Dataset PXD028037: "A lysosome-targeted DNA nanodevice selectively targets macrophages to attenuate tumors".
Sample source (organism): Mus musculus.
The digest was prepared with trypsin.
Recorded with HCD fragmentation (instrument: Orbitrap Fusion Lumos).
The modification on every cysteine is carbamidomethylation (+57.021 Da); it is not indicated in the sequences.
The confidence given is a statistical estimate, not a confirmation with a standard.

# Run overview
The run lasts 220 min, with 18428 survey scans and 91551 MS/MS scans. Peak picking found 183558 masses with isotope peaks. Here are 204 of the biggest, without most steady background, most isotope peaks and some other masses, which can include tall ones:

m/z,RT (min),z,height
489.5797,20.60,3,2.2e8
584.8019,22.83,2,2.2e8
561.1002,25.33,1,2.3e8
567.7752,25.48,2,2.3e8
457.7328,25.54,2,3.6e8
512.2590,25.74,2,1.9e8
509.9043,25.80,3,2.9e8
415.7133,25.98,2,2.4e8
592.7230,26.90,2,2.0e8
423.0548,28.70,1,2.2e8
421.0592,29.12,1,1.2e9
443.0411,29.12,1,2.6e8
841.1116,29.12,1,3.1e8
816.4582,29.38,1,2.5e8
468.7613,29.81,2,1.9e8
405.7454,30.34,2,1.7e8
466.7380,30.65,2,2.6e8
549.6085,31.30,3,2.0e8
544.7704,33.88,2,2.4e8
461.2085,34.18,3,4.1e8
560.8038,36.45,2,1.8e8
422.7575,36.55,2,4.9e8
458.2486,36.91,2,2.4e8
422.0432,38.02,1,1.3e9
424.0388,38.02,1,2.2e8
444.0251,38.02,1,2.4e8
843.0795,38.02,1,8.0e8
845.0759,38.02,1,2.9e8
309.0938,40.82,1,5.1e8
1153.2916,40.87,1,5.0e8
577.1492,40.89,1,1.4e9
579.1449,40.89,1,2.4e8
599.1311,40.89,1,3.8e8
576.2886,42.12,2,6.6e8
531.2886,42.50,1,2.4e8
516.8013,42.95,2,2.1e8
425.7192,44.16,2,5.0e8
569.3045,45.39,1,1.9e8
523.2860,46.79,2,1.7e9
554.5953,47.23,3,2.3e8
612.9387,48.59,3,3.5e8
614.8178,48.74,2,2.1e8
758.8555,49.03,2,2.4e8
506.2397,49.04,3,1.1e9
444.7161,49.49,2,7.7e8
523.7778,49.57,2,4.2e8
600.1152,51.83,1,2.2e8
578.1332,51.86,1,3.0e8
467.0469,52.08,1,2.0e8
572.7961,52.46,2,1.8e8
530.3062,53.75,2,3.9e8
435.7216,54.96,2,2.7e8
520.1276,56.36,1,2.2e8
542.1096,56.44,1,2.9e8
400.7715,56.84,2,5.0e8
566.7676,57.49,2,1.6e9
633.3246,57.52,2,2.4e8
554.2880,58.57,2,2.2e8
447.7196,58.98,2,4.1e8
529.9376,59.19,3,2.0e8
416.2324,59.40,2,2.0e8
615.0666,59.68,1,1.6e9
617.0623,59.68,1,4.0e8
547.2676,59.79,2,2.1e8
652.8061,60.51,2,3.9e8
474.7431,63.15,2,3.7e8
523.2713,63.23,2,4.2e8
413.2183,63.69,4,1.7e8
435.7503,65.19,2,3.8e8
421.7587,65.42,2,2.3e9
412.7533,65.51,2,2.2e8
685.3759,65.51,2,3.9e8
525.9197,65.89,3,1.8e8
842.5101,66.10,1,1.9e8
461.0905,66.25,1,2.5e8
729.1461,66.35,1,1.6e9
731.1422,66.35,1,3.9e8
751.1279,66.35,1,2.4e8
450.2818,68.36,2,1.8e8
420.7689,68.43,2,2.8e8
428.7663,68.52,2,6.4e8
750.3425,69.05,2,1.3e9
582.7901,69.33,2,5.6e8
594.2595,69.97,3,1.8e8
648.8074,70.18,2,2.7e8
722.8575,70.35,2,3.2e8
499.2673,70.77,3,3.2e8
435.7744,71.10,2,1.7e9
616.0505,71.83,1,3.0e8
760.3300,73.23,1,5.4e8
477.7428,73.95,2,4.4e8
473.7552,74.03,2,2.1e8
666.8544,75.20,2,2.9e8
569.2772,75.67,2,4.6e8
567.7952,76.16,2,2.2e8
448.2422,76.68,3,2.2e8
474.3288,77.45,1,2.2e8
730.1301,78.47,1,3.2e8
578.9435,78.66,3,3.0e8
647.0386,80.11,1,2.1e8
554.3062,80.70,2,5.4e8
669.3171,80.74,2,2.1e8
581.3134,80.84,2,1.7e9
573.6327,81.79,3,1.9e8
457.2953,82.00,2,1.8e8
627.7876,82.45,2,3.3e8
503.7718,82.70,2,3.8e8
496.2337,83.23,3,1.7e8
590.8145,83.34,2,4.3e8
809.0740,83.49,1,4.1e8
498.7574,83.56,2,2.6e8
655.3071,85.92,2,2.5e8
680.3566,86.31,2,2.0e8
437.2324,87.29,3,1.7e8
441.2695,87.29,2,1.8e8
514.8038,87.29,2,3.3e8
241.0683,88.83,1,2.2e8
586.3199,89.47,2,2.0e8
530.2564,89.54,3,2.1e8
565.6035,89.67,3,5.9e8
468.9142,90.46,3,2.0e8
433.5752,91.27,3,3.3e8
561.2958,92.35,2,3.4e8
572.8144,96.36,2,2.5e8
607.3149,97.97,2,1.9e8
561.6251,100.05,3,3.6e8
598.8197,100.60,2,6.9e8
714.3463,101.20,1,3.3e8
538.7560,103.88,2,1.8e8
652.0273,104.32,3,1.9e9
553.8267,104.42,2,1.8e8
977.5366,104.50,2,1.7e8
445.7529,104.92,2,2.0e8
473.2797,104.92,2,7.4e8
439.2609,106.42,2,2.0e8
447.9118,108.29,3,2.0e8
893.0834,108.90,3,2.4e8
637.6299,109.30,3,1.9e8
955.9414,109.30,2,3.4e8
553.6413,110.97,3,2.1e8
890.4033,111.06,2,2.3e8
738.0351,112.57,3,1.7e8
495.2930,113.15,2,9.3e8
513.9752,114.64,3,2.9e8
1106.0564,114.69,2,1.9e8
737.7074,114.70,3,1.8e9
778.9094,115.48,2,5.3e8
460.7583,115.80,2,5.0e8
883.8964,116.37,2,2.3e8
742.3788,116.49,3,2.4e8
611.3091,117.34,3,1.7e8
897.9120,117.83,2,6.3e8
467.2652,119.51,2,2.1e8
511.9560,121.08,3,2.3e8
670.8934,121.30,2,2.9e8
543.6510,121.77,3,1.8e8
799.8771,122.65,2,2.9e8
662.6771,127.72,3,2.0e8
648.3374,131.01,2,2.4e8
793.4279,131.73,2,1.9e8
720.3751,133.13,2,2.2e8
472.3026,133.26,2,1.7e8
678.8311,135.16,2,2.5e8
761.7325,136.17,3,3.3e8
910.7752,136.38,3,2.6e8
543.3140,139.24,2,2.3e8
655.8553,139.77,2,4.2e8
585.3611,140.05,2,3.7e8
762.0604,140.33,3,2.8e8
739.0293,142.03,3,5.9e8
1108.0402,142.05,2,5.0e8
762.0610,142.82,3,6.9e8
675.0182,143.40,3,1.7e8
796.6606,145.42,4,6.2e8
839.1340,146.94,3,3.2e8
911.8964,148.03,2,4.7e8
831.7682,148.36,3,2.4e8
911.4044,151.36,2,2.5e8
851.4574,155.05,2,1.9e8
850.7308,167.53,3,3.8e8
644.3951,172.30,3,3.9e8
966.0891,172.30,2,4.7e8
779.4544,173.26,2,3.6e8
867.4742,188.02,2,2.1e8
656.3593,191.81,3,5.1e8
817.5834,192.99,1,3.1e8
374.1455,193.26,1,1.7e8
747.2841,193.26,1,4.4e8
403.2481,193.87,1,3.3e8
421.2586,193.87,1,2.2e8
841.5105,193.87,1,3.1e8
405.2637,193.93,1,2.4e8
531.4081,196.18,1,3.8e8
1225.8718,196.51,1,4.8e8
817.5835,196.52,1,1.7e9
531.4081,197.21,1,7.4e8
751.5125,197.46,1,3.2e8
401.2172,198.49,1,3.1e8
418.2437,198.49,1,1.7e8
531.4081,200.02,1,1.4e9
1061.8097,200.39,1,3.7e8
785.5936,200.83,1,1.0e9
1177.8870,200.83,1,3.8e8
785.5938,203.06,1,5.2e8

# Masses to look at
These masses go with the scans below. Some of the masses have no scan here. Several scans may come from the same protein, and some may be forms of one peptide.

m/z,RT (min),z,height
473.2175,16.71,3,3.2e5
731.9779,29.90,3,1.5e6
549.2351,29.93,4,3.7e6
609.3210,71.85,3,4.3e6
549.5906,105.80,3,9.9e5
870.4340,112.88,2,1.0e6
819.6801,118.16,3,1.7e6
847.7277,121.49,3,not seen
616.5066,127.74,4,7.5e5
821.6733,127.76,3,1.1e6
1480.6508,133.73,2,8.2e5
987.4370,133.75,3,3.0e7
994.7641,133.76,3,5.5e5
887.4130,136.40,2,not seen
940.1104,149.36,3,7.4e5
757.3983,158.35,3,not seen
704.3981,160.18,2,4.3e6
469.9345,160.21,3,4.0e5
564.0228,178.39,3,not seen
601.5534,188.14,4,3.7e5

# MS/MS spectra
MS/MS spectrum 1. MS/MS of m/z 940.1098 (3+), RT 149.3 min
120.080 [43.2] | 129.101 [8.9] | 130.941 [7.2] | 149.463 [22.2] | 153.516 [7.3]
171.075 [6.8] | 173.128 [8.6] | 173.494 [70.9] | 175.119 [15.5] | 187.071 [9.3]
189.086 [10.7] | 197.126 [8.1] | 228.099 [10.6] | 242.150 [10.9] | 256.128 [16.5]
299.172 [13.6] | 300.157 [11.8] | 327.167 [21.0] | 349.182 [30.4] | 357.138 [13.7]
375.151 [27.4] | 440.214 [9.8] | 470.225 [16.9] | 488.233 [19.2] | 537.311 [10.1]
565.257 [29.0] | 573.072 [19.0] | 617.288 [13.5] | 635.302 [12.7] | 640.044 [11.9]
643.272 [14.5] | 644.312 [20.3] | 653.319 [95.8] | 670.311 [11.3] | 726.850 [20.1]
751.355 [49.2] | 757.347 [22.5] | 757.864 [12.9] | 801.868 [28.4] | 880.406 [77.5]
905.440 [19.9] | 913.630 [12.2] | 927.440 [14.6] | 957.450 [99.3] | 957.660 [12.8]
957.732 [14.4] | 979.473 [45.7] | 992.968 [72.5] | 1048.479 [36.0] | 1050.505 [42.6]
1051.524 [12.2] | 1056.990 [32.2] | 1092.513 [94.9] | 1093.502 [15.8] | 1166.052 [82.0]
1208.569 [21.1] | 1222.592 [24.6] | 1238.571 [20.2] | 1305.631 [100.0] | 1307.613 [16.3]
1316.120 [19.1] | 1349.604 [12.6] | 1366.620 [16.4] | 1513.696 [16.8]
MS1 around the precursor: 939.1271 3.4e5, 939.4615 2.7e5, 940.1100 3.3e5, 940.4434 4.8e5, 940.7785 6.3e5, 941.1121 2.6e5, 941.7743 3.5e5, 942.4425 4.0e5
Annotation:
y1	175.119
y3	349.182
y5	565.257
y7	751.355
y8	880.406
y9	979.473
y10	1050.505
y12	1208.569
y13	1305.631
y13^2	653.319
y14^2	726.850
y18^2	957.450
y19^2	992.968
y20^2	1056.990
y21^2	1092.513
y22^2	1166.052
y23^2	1222.592
b2	189.086
b4	375.151
b5	488.233
b6	635.302
b9	905.440
b12	1238.571
b13	1366.620
b14	1513.696
y13-H2O^2	644.312
y20-NH3^2	1048.479
b2-H2O	171.075
b3-H2O	228.099
b4-H2O	357.138
b5-H2O	470.225
b6-H2O	617.288
b13-NH3	1349.604
int GE	187.071
int PGT	256.128
int GEL	300.157
int PGTA	327.167
immonium F	120.080
Sequence: TSGELFAQAPVDQFPGTAVESVTDSSR with a sodium ion in place of a proton (+21.982 Da) (unlocalised)
Probability: 0.90
Source protein: Adaptin ear-binding coat-associated protein 2 (Necap2, Q9D1J1)

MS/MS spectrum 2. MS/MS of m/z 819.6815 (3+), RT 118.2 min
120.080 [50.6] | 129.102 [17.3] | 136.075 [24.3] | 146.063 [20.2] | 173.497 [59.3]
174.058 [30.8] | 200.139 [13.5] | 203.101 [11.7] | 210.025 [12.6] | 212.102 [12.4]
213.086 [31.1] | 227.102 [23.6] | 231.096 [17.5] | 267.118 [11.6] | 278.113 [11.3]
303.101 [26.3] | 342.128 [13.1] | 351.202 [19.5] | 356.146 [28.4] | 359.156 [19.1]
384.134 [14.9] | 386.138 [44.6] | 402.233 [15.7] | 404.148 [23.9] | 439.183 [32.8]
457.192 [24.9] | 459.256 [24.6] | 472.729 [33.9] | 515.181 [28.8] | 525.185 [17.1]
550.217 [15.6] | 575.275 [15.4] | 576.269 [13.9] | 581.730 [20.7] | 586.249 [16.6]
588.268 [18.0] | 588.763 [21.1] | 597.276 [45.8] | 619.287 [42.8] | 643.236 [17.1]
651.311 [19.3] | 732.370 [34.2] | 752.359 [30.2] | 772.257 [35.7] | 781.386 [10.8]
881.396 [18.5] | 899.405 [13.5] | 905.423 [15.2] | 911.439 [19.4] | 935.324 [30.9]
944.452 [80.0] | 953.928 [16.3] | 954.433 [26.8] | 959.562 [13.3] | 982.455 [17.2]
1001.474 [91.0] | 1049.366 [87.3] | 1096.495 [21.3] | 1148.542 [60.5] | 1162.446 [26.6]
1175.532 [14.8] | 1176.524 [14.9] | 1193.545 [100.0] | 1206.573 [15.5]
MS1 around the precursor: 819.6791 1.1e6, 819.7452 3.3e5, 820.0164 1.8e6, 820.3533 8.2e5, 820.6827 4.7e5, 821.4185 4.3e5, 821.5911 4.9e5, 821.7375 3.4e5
Annotation:
y4	402.233
y5	459.256
y6	619.287
y7	732.370
y9	944.452
y9^2	472.729
y10	1001.474
y11	1148.542
b3	384.134
b7	772.257
b8	935.324
b9	1049.366
b9^2	525.185
b10	1162.446
b10^2	581.730
y1-H2O	129.102
int GPG	212.102
int PD	213.086
int YN	278.113
immonium F	120.080
immonium Y	136.075
Sequence: DMHGDSEYNIM[Oxidation]FGPDICGPGTK
Probability: 0.90
Source protein: Calreticulin (Calr, P14211)

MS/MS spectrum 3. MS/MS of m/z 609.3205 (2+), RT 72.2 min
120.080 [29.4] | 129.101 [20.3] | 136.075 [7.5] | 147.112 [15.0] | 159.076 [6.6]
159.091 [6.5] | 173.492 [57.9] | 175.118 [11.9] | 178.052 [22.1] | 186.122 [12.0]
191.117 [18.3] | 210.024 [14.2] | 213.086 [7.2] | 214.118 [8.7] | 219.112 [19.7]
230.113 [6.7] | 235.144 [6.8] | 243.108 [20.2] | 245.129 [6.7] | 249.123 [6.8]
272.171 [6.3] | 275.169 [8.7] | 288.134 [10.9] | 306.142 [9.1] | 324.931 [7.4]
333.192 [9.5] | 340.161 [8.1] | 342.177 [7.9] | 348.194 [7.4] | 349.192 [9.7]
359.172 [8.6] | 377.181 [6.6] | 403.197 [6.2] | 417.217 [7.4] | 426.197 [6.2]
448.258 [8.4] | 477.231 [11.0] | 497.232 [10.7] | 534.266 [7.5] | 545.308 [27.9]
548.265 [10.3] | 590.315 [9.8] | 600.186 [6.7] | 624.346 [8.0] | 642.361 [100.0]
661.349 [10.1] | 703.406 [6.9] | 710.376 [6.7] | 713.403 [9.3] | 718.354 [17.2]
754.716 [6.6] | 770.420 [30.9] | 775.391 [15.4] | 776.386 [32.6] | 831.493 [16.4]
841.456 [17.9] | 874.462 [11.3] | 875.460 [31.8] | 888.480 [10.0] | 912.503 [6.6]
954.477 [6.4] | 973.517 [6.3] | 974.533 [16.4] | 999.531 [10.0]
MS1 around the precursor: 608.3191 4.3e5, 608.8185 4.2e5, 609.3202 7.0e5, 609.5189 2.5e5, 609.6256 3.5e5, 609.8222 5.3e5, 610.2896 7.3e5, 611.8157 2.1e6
Annotation:
y1	147.112
y4	448.258
y5	545.308
y6	642.361
y7	713.403
y8	770.420
y9	841.456
y10	912.503
y11	999.531
b2	219.112
b3	306.142
b4	377.181
y1-H2O	129.101
y3-H2O	333.192
b3-H2O	288.134
b4-H2O	359.172
a2	191.117
int ASA	230.113
immonium F	120.080
Sequence: FASAAGAPPPGFK
Probability: 0.99
Source protein: Store-operated calcium entry-associated regulatory factor (Saraf, Q8R3Q0)

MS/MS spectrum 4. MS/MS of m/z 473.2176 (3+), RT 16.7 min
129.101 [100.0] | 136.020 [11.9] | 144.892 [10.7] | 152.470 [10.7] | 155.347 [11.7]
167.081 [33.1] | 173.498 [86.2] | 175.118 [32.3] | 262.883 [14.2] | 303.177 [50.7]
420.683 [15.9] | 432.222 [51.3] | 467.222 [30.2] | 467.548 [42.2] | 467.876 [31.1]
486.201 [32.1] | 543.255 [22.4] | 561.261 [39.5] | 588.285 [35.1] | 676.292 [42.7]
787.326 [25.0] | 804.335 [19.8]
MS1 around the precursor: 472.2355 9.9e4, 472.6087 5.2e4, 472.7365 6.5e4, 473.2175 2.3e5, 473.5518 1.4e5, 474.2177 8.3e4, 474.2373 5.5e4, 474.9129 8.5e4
Annotation:
y1	175.118
y2	303.177
y3	432.222
y4	561.261
y5	676.292
y9^2	588.285
b4	486.201
y4-H2O	543.255
y6-NH3	787.326
b7-NH3^2	420.683
Sequence: [Gln->pyro-Glu]-QMKDKQDEEQR
Probability: 0.99
Source protein: Calreticulin (Calr, P14211)

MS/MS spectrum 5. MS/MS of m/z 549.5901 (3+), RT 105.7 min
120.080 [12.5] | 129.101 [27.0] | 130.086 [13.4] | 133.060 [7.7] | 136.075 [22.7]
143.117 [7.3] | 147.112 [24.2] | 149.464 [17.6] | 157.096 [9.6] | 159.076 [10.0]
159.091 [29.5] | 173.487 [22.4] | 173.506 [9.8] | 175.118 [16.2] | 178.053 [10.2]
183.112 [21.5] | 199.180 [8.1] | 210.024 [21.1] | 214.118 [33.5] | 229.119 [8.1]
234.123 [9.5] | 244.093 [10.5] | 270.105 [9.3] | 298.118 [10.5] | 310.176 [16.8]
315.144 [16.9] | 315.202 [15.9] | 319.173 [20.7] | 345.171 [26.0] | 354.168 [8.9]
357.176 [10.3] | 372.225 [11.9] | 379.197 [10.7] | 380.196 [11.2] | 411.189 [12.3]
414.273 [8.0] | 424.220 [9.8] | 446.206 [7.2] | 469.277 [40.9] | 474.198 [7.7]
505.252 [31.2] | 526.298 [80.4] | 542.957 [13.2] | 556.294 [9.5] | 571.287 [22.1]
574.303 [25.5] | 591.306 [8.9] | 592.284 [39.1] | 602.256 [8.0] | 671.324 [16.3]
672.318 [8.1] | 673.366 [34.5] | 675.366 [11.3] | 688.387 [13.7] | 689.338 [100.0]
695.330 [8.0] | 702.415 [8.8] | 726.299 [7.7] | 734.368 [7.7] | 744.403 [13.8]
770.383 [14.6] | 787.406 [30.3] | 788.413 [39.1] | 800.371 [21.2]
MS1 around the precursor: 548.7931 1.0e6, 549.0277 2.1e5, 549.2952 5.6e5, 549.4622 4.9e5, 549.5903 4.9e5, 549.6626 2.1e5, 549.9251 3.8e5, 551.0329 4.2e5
Annotation:
y1	175.118
y3	319.173
y4	505.252
y5	592.284
y6	689.338
y6^2	345.171
b2	159.076
b4	474.198
b5	602.256
y6-H2O	671.324
y7-NH3	800.371
b3-H2O	270.105
a4	446.206
int QLD	357.176
immonium W	159.091
Sequence: ASEWQLDQPSWSGR
Probability: 0.99
Source protein: Adaptin ear-binding coat-associated protein 2 (Necap2, Q9D1J1)

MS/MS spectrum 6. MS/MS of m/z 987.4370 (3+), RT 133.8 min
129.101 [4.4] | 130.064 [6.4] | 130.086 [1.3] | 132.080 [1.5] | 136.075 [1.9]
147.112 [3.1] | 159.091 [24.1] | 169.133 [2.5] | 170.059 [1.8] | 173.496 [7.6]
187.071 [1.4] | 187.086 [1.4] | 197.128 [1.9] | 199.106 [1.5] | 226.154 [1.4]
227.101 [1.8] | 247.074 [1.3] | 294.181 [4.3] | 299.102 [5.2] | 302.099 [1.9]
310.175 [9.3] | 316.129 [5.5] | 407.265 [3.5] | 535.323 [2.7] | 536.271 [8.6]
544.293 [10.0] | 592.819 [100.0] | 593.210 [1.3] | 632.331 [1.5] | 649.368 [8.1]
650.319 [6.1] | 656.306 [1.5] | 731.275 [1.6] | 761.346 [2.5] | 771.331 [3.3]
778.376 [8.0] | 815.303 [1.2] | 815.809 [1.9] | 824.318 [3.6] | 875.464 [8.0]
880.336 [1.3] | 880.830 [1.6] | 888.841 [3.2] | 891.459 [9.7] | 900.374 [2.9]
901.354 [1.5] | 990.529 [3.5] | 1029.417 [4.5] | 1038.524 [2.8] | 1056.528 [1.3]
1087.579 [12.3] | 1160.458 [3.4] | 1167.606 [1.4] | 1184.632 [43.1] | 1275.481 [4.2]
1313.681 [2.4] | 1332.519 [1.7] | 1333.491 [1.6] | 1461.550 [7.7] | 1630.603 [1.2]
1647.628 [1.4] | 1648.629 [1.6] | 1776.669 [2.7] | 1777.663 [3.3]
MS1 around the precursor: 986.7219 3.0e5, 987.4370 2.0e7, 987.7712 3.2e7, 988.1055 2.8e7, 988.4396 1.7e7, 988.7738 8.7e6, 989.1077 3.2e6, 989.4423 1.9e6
Annotation:
y1	147.112
y2	310.175
y4	536.271
y5	650.319
y6	778.376
y7	891.459
y8	990.529
y9	1087.579
y9^2	544.293
y10	1184.632
y10^2	592.819
y11	1313.681
b2	226.154
b5	656.306
b6	771.331
b7	900.374
b8	1029.417
b9	1160.458
b10	1275.481
b11	1332.519
b12	1461.550
b12^2	731.275
b13	1647.628
b13^2	824.318
b14	1776.669
b14^2	888.841
y1-H2O	129.101
y1-NH3	130.086
y6-NH3	761.346
y10-NH3	1167.606
b4-NH3^2	227.101
b13-NH3	1630.603
b13-NH3^2	815.809
int PV-CO	169.133
int GE	187.071
int PV	197.128
int MD	247.074
int PPV	294.181
int DGE	302.099
int EW	316.129
int PPVI	407.265
int PPVIQ	535.323
int PPVIQN	649.368
immonium Y	136.075
immonium W	159.091
b13 iso1	1648.629
b14 iso1	1777.663
Sequence: KPEDWDEEMDGEWEPPVIQNPEYK
Probability: 0.99
Source protein: Calreticulin (Calr, P14211)

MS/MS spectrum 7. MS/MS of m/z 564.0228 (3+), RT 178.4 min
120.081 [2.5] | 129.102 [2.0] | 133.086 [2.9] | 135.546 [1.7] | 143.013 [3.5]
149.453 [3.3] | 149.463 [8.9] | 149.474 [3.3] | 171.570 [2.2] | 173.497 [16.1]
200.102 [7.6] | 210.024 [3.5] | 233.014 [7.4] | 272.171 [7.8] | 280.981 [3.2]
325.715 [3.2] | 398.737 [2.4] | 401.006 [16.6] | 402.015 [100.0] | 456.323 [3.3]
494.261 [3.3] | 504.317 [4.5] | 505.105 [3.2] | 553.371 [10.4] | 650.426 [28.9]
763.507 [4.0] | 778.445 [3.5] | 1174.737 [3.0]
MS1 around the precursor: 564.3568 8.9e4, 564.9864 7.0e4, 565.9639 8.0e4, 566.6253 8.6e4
Annotation:
y4	456.323
y5	553.371
y6	650.426
y6^2	325.715
y7	763.507
b2	200.102
y1-H2O	129.102
int PPPVL	504.317
Sequence: AQVSTLLTLLPPPVLK
Probability: 0.90
Source protein: Trafficking protein particle complex subunit 14 (Trappc14, Q3UTZ3)

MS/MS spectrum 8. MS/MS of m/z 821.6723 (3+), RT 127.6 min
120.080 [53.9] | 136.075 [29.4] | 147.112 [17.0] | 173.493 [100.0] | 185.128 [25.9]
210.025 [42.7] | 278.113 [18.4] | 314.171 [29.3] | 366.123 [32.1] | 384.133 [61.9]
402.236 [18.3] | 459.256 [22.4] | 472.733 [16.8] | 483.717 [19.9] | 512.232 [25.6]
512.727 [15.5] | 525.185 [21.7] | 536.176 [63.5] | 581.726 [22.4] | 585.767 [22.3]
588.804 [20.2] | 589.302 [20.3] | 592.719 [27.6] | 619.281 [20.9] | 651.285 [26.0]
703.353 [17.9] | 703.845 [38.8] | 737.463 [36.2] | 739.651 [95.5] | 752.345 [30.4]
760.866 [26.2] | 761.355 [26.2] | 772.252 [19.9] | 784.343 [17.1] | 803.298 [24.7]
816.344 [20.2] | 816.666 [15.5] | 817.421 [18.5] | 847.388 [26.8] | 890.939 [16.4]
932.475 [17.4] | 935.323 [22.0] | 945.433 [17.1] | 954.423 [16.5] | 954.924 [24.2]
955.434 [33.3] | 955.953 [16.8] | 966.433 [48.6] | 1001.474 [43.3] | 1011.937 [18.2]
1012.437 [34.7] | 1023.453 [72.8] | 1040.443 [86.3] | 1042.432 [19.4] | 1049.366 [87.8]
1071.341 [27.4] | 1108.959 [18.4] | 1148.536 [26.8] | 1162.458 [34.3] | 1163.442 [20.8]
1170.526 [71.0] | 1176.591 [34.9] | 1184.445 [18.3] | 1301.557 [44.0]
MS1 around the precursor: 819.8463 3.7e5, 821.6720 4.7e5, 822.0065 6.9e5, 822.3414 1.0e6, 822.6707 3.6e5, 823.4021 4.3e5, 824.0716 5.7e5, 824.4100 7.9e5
Compared with scan 2, the neutral mass is about 5.97 Da heavier. Recurring here: that scan's b8, b9, b9^2, b10, b10^2, y4, y5 and y6.
Annotation:
y1	147.112
y4	402.236
y5	459.256
y6	619.281
y9	966.433
y9^2	483.717
y10	1023.453
y10^2	512.232
y11	1170.526
y11^2	585.767
y12	1301.557
y12^2	651.285
y17^2	954.423
y18^2	1011.937
y19^2	1040.443
y20^2	1108.959
y20^3	739.651
b3	384.133
b7	772.252
b8	935.323
b9	1049.366
b9^2	525.185
b10	1162.458
b10^2	581.726
b3-H2O	366.123
int YN	278.113
immonium F	120.080
immonium Y	136.075
y17^2 iso1	954.924
y17^2 iso2	955.434
y18^2 iso1	1012.437
Sequence: DMHGDSEYNIMFGPDICGPGTK with a sodium ion in place of a proton (+21.982 Da); the site is not settled
Probability: 0.90
Source protein: Calreticulin (Calr, P14211)

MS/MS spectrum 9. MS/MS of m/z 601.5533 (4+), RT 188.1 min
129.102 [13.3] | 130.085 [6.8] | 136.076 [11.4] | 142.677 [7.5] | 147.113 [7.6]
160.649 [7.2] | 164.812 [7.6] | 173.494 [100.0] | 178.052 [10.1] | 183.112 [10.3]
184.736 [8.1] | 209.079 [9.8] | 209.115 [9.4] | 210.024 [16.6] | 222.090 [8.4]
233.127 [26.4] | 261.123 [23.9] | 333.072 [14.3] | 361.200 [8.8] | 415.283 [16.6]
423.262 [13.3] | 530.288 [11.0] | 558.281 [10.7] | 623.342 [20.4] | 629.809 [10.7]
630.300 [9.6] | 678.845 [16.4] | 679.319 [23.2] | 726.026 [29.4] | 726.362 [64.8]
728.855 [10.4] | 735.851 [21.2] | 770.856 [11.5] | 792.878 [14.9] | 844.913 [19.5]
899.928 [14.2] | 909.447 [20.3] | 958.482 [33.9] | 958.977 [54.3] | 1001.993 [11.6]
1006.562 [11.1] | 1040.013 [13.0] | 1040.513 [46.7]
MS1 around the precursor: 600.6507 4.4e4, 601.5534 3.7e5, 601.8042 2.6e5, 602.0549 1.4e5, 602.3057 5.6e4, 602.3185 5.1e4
Annotation:
y1	147.113
y3	423.262
y5	623.342
y15^2	844.913
y17^2	958.482
y18^2	1040.013
y1-H2O	129.102
y1-NH3	130.085
immonium Y	136.076
y17^2 iso1	958.977
Sequence: GAVPYVQAFDSLLANPVAEYLK and a calcium ion in place of two protons (+37.947 Da), position not fixed by the fragments
Probability: 0.40
Source protein: Adenylyl cyclase-associated protein 1 (Cap1, P40124), if the peptide is right

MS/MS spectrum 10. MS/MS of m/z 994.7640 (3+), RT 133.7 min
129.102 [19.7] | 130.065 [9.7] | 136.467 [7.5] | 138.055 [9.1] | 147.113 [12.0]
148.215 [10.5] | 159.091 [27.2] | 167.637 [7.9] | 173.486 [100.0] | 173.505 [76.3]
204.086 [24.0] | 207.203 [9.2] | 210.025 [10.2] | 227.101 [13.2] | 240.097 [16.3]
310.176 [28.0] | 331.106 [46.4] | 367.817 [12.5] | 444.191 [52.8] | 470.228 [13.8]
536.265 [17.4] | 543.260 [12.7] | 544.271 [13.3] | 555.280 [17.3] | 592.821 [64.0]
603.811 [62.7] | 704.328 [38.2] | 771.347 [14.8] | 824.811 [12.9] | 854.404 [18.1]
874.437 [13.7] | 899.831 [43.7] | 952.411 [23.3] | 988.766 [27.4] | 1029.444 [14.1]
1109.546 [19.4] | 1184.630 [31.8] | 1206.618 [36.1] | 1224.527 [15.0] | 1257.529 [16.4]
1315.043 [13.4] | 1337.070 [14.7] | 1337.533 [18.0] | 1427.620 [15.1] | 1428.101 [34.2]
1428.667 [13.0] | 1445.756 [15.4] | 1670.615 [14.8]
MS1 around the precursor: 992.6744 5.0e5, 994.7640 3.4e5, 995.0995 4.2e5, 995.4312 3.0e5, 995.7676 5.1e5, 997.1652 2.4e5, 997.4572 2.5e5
Annotation:
y1	147.113
y2	310.176
y9	1109.546
y9^2	555.280
y10	1206.618
y10^2	603.811
y14^2	854.404
y23^2	1427.620
b4	470.228
b22^2	1337.070
y1-H2O	129.102
b4-NH3^2	227.101
precursor-H2O^3	988.766
immonium W	159.091
Sequence: KPEDWDEEMDGEWEPPVIQNPEYK with a sodium ion in place of a proton (+21.982 Da); the site is not settled
Probability: 0.40
Source protein: Calreticulin (Calr, P14211), if the peptide is right

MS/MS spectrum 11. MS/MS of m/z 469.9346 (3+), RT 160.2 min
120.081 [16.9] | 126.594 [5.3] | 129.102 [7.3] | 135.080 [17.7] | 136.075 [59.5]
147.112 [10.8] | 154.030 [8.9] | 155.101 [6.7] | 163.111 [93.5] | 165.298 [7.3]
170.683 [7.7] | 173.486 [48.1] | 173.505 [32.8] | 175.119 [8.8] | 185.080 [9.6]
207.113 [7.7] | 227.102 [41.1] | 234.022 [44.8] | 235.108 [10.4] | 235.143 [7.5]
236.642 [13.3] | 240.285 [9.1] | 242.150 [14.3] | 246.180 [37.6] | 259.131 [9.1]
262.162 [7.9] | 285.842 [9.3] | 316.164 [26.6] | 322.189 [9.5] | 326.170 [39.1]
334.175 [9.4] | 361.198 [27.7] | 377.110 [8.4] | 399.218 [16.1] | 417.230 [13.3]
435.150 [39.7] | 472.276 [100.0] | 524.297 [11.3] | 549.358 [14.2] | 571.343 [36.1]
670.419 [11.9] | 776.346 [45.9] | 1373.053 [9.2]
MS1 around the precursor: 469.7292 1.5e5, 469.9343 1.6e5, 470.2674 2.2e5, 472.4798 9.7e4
Annotation:
y1	147.112
y2	246.180
y4	472.276
y4^2	236.642
y5	571.343
y6	670.419
b2	235.108
b3	334.175
y1-H2O	129.102
b3-H2O	316.164
a2	207.113
int VPE	326.170
immonium F	120.081
immonium Y	136.075
Sequence: FSVLQYVVPEVK
Probability: 0.99
Source protein: Eukaryotic translation initiation factor 3 subunit A (Eif3a, P23116)

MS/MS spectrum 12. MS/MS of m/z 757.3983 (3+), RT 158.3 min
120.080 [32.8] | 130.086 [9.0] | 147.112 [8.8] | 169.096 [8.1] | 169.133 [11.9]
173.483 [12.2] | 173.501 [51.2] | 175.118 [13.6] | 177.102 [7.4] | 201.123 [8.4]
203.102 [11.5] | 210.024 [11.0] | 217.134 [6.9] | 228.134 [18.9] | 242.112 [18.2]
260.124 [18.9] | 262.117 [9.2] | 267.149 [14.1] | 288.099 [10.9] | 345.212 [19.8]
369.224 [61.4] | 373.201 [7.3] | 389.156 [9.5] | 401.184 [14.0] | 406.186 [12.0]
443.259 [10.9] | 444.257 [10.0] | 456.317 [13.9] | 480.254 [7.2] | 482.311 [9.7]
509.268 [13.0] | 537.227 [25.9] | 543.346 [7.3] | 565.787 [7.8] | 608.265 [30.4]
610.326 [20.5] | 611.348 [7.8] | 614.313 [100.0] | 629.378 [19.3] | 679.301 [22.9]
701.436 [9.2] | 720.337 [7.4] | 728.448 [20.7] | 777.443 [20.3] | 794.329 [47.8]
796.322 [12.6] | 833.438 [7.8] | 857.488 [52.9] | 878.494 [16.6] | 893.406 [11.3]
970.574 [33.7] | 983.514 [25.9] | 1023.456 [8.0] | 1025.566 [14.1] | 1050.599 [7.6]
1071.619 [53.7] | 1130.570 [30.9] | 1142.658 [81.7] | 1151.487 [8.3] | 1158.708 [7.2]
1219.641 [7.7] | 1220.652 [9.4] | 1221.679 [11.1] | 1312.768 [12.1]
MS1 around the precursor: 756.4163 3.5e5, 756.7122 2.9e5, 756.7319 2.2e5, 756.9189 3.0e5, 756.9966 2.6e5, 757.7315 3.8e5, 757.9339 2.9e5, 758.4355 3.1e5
Annotation:
y1	147.112
y4	456.317
y5	543.346
y7	777.443
y8	878.494
y9	1025.566
y11	1221.679
y11^2	611.348
b2	228.134
y1-NH3	130.086
immonium F	120.080
Sequence: VQMTSLGSTGSPVFTFSSPIVK
Probability: 0.90
Source protein: Nuclear pore complex protein Nup153 (Nup153, E9Q3G8)
Likely also present: TTGIATIEVFLPPR (2+), giving y1 175.118, b2 203.102, b3 260.124, y3 369.224, y5 629.378, y6 728.448, y7 857.488, y8 970.574, y9 1071.619, y10 1142.658, y12 1312.768

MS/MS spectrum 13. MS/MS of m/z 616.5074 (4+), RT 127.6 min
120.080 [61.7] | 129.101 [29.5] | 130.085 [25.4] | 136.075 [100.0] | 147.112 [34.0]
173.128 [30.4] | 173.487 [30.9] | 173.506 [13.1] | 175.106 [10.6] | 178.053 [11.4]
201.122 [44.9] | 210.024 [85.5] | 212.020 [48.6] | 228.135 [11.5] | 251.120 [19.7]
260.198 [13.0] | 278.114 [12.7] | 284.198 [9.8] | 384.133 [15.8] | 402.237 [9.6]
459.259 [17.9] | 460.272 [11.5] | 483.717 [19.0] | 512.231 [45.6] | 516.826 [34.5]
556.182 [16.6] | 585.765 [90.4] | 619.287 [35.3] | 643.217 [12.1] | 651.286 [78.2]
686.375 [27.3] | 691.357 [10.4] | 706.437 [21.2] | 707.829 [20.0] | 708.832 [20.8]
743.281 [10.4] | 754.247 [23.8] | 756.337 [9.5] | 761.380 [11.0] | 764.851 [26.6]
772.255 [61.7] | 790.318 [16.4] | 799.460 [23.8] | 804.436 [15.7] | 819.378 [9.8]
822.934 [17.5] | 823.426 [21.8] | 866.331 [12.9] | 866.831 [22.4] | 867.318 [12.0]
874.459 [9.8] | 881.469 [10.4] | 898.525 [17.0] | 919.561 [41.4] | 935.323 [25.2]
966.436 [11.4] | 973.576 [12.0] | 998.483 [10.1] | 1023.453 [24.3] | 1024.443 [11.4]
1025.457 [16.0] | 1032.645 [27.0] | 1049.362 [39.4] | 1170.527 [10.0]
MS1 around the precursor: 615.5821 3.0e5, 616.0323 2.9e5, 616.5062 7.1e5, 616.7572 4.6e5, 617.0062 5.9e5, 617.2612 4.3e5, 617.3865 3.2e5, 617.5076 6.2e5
Same neutral mass as scan 8, in a different charge state and at about the same time. The peaks in common include scan 8's y6, y9, y9^2, y10, y10^2, y11, y11^2 and y12^2.
Annotation:
y1	147.112
y4	402.237
y5	459.259
y6	619.287
y9	966.436
y9^2	483.717
y10	1023.453
y10^2	512.231
y11	1170.527
y11^2	585.765
y12^2	651.286
y13^2	707.829
y14^2	764.851
b3	384.133
b5	556.182
b6	643.217
b7	772.255
b8	935.323
b9	1049.362
b15^2	866.331
y1-H2O	129.101
y1-NH3	130.085
y14-NH3^2	756.337
b7-H2O	754.247
int NI	228.135
int YN	278.114
immonium F	120.080
immonium Y	136.075
b15^2 iso1	866.831
Sequence: DMHGDSEYNIMFGPDICGPGTK with a sodium ion in place of a proton (+21.982 Da) (unlocalised)
Probability: 0.90
Source protein: Calreticulin (Calr, P14211)

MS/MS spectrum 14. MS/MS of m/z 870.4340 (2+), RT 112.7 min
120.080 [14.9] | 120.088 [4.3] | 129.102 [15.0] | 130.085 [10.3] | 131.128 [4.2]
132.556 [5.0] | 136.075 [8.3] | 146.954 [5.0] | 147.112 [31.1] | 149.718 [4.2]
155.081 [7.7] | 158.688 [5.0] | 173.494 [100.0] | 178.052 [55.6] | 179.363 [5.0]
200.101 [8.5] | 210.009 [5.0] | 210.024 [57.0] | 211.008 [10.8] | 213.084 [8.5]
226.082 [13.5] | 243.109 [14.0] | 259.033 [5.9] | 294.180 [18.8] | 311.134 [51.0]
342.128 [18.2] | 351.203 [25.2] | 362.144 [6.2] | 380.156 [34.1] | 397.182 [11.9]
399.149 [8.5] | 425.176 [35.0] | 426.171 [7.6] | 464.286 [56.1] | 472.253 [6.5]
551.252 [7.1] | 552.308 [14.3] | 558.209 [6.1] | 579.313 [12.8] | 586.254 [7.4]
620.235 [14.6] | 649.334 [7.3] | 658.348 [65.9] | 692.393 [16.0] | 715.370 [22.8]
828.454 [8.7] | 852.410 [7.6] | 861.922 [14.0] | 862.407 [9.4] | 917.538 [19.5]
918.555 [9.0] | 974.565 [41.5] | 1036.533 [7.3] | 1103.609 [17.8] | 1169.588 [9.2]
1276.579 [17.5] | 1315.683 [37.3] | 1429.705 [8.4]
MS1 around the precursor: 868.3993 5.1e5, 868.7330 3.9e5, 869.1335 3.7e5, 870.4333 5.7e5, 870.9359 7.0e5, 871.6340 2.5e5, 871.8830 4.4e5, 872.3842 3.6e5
Annotation:
y1	147.112
y2	294.180
y3	351.203
y4	464.286
y5	579.313
y6	692.393
y8	917.538
y9	974.565
y10	1103.609
y10^2	552.308
y12	1315.683
y12^2	658.348
y13^2	715.370
b3	311.134
b4	425.176
b12	1276.579
y1-H2O	129.102
y1-NH3	130.085
y12-H2O^2	649.334
b6-NH3	620.235
a2	155.081
a4	397.182
precursor-NH3^2	861.922
int AQ	200.101
int PD	213.084
int QN	243.109
int PDE	342.128
int PDEG	399.149
immonium F	120.080
Sequence: [Gln->pyro-Glu]-QAQNPDEGPKLDLGFK
Probability: 0.99
Source protein: Adaptin ear-binding coat-associated protein 2 (Necap2, Q9D1J1)

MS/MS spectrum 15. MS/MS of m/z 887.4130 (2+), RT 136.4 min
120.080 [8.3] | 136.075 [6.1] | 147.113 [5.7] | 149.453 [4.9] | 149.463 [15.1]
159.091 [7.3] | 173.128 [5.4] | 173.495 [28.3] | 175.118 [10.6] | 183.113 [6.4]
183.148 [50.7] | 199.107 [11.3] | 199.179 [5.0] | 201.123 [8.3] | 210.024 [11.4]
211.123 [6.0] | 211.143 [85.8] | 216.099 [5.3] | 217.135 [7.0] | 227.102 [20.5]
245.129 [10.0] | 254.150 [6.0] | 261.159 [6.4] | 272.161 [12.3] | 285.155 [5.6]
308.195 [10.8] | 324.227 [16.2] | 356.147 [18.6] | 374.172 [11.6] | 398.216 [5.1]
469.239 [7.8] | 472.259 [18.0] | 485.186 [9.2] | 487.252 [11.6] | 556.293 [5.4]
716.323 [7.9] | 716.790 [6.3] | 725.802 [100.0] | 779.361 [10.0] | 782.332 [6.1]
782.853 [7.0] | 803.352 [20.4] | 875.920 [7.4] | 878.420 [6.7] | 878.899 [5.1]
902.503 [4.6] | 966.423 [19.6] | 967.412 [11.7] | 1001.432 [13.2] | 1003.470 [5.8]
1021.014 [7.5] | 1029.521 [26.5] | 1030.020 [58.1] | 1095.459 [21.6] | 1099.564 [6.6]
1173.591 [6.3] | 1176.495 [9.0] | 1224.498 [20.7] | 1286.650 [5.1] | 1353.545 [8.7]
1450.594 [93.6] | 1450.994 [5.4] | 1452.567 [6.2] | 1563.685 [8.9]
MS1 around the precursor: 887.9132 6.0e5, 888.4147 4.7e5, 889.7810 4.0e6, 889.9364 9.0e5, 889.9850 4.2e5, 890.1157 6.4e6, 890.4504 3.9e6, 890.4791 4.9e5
Annotation:
y1	175.118
y4	556.293
y5	716.323
y6	803.352
y7	966.423
y8	1095.459
y9	1224.498
y10	1353.545
y11	1450.594
y11^2	725.802
y12	1563.685
y12^2	782.332
b2	211.143
b3	324.227
y11-H2O^2	716.790
a2	183.148
precursor-H2O^2	878.420
precursor-NH3^2	878.899
int PE-CO	199.107
int PE	227.102
int PIP	308.195
int PEE	356.147
int PEEE	485.186
immonium F	120.080
immonium Y	136.075
Sequence: IPIPEEEYSCFSFR
Probability: 0.99
Source protein: Natural resistance-associated macrophage protein 2 (Slc11a2, P49282)

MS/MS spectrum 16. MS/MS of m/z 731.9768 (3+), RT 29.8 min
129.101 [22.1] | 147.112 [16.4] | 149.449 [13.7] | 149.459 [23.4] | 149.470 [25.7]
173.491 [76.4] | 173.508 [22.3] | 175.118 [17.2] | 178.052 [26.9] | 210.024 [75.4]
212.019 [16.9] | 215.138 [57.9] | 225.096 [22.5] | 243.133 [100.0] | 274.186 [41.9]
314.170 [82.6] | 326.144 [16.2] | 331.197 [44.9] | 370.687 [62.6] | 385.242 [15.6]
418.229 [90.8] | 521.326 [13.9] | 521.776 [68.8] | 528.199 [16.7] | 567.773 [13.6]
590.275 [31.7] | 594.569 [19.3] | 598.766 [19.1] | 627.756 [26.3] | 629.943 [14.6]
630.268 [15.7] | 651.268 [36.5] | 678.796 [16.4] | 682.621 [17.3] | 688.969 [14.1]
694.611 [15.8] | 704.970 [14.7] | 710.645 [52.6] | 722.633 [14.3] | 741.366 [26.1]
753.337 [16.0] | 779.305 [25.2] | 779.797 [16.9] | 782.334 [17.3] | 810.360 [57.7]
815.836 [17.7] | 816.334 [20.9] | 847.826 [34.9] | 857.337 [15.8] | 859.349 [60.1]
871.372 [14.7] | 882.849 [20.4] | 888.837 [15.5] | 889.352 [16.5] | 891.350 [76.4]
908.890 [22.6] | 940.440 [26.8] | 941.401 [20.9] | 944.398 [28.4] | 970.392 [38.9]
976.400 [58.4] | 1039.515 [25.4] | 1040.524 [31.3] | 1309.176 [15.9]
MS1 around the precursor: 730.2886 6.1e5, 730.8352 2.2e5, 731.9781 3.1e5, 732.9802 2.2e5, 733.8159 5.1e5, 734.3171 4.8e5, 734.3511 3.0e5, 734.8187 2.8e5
Annotation:
y1	147.112
y3	331.197
y4	418.229
y6	590.275
y7	753.337
y8	810.360
y9	970.392
y11^2	627.756
y14^2	779.305
y15^2	847.826
y16^2	891.350
y18^2	976.400
y18^3	651.268
b2	243.133
b3	314.170
b9	940.440
b16^2	888.837
y1-H2O	129.101
y16-CH4SO^2	859.349
y18-CH4SO^2	944.398
a2	215.138
precursor-CH4SO^3	710.645
int SH	225.096
int SHT	326.144
Sequence: LEAVSHTSDM[Oxidation]HCGYGDSPSK
Probability: 0.99
Source protein: Adenylyl cyclase-associated protein 1 (Cap1, P40124)

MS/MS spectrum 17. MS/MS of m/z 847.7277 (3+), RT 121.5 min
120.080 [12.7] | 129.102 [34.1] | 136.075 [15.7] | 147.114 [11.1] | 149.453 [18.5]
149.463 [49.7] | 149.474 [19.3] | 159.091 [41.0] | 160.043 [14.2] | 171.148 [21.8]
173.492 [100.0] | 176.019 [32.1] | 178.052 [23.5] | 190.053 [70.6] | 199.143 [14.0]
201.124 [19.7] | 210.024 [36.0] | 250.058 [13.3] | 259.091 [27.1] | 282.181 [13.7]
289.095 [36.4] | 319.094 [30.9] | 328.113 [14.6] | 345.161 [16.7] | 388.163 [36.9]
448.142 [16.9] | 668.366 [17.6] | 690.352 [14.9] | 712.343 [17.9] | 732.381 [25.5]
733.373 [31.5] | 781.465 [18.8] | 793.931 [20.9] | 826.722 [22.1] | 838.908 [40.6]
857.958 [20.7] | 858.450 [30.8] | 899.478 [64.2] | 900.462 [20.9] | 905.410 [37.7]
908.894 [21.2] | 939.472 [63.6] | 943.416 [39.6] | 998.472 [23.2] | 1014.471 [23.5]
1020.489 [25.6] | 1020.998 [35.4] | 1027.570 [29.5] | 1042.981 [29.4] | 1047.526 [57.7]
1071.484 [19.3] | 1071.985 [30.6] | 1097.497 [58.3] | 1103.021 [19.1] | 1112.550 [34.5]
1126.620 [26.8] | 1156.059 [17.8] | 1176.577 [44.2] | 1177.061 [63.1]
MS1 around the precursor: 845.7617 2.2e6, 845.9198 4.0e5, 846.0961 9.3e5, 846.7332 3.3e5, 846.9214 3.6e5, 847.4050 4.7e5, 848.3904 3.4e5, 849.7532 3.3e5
Annotation:
y7	899.478
y8	1027.570
y9	1126.620
y14^2	857.958
y15^2	939.472
y17^2	1047.526
y19^2	1176.577
b1	190.053
b2	319.094
b3	448.142
y18-H2O^2	1103.021
immonium Y	136.075
Sequence: [Acetyl]-M[Oxidation]EESEYESVLCVKPEVHVYR
Probability: 0.90
Source protein: Adaptin ear-binding coat-associated protein 2 (Necap2, Q9D1J1)

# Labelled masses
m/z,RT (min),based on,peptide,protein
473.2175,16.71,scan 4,[Gln->pyro-Glu]-QMKDKQDEEQR,Calr
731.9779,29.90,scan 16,LEAVSHTSDM[Oxidation]HCGYGDSPSK,Cap1
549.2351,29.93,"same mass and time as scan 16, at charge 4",LEAVSHTSDM[Oxidation]HCGYGDSPSK,Cap1
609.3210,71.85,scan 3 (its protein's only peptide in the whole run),FASAAGAPPPGFK,Saraf (rests on one peptide)
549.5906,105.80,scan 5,ASEWQLDQPSWSGR,Necap2
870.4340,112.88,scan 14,[Gln->pyro-Glu]-QAQNPDEGPKLDLGFK,Necap2
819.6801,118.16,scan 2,DMHGDSEYNIM[Oxidation]FGPDICGPGTK,Calr
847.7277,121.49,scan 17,[Acetyl]-M[Oxidation]EESEYESVLCVKPEVHVYR,Necap2
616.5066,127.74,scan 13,DMHGDSEYNIMFGPDICGPGTK with a sodium ion in place of a proton (+21.982 Da) (unlocalised),Calr
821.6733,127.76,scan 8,DMHGDSEYNIMFGPDICGPGTK + a sodium ion in place of a proton (+21.982 Da) (site open),Calr
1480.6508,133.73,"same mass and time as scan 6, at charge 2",KPEDWDEEMDGEWEPPVIQNPEYK,Calr
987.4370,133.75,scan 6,KPEDWDEEMDGEWEPPVIQNPEYK,Calr
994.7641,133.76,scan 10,KPEDWDEEMDGEWEPPVIQNPEYK with a sodium ion in place of a proton (+21.982 Da); the site is not settled (only a guess),"Calr, if the peptide is right"
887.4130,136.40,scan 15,IPIPEEEYSCFSFR,Slc11a2
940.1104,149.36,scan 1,"TSGELFAQAPVDQFPGTAVESVTDSSR plus a sodium ion in place of a proton (+21.982 Da), site not determined",Necap2
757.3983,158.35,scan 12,VQMTSLGSTGSPVFTFSSPIVK,Nup153
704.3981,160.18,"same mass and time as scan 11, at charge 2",FSVLQYVVPEVK,Eif3a
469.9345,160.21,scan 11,FSVLQYVVPEVK,Eif3a
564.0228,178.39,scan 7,AQVSTLLTLLPPPVLK,Trappc14
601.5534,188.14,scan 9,"GAVPYVQAFDSLLANPVAEYLK, carrying a calcium ion in place of two protons (+37.947 Da) at an undetermined site (only a guess)","Cap1, if the peptide is right"

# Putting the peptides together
- Scans 1, 5, 14 and 17: 4 peptides of Adaptin ear-binding coat-associated protein 2 (Necap2, Q9D1J1). These scans cover residues 1-20, 32-45, 63-89 and 138-153 of its 266 residues.
- Scans 2, 4, 6, 8 and 13: 3 peptides of Calreticulin (Calr, P14211). These scans cover residues 121-142, 249-272 and 356-366 of its 416 residues. Scan 10 may belong here too.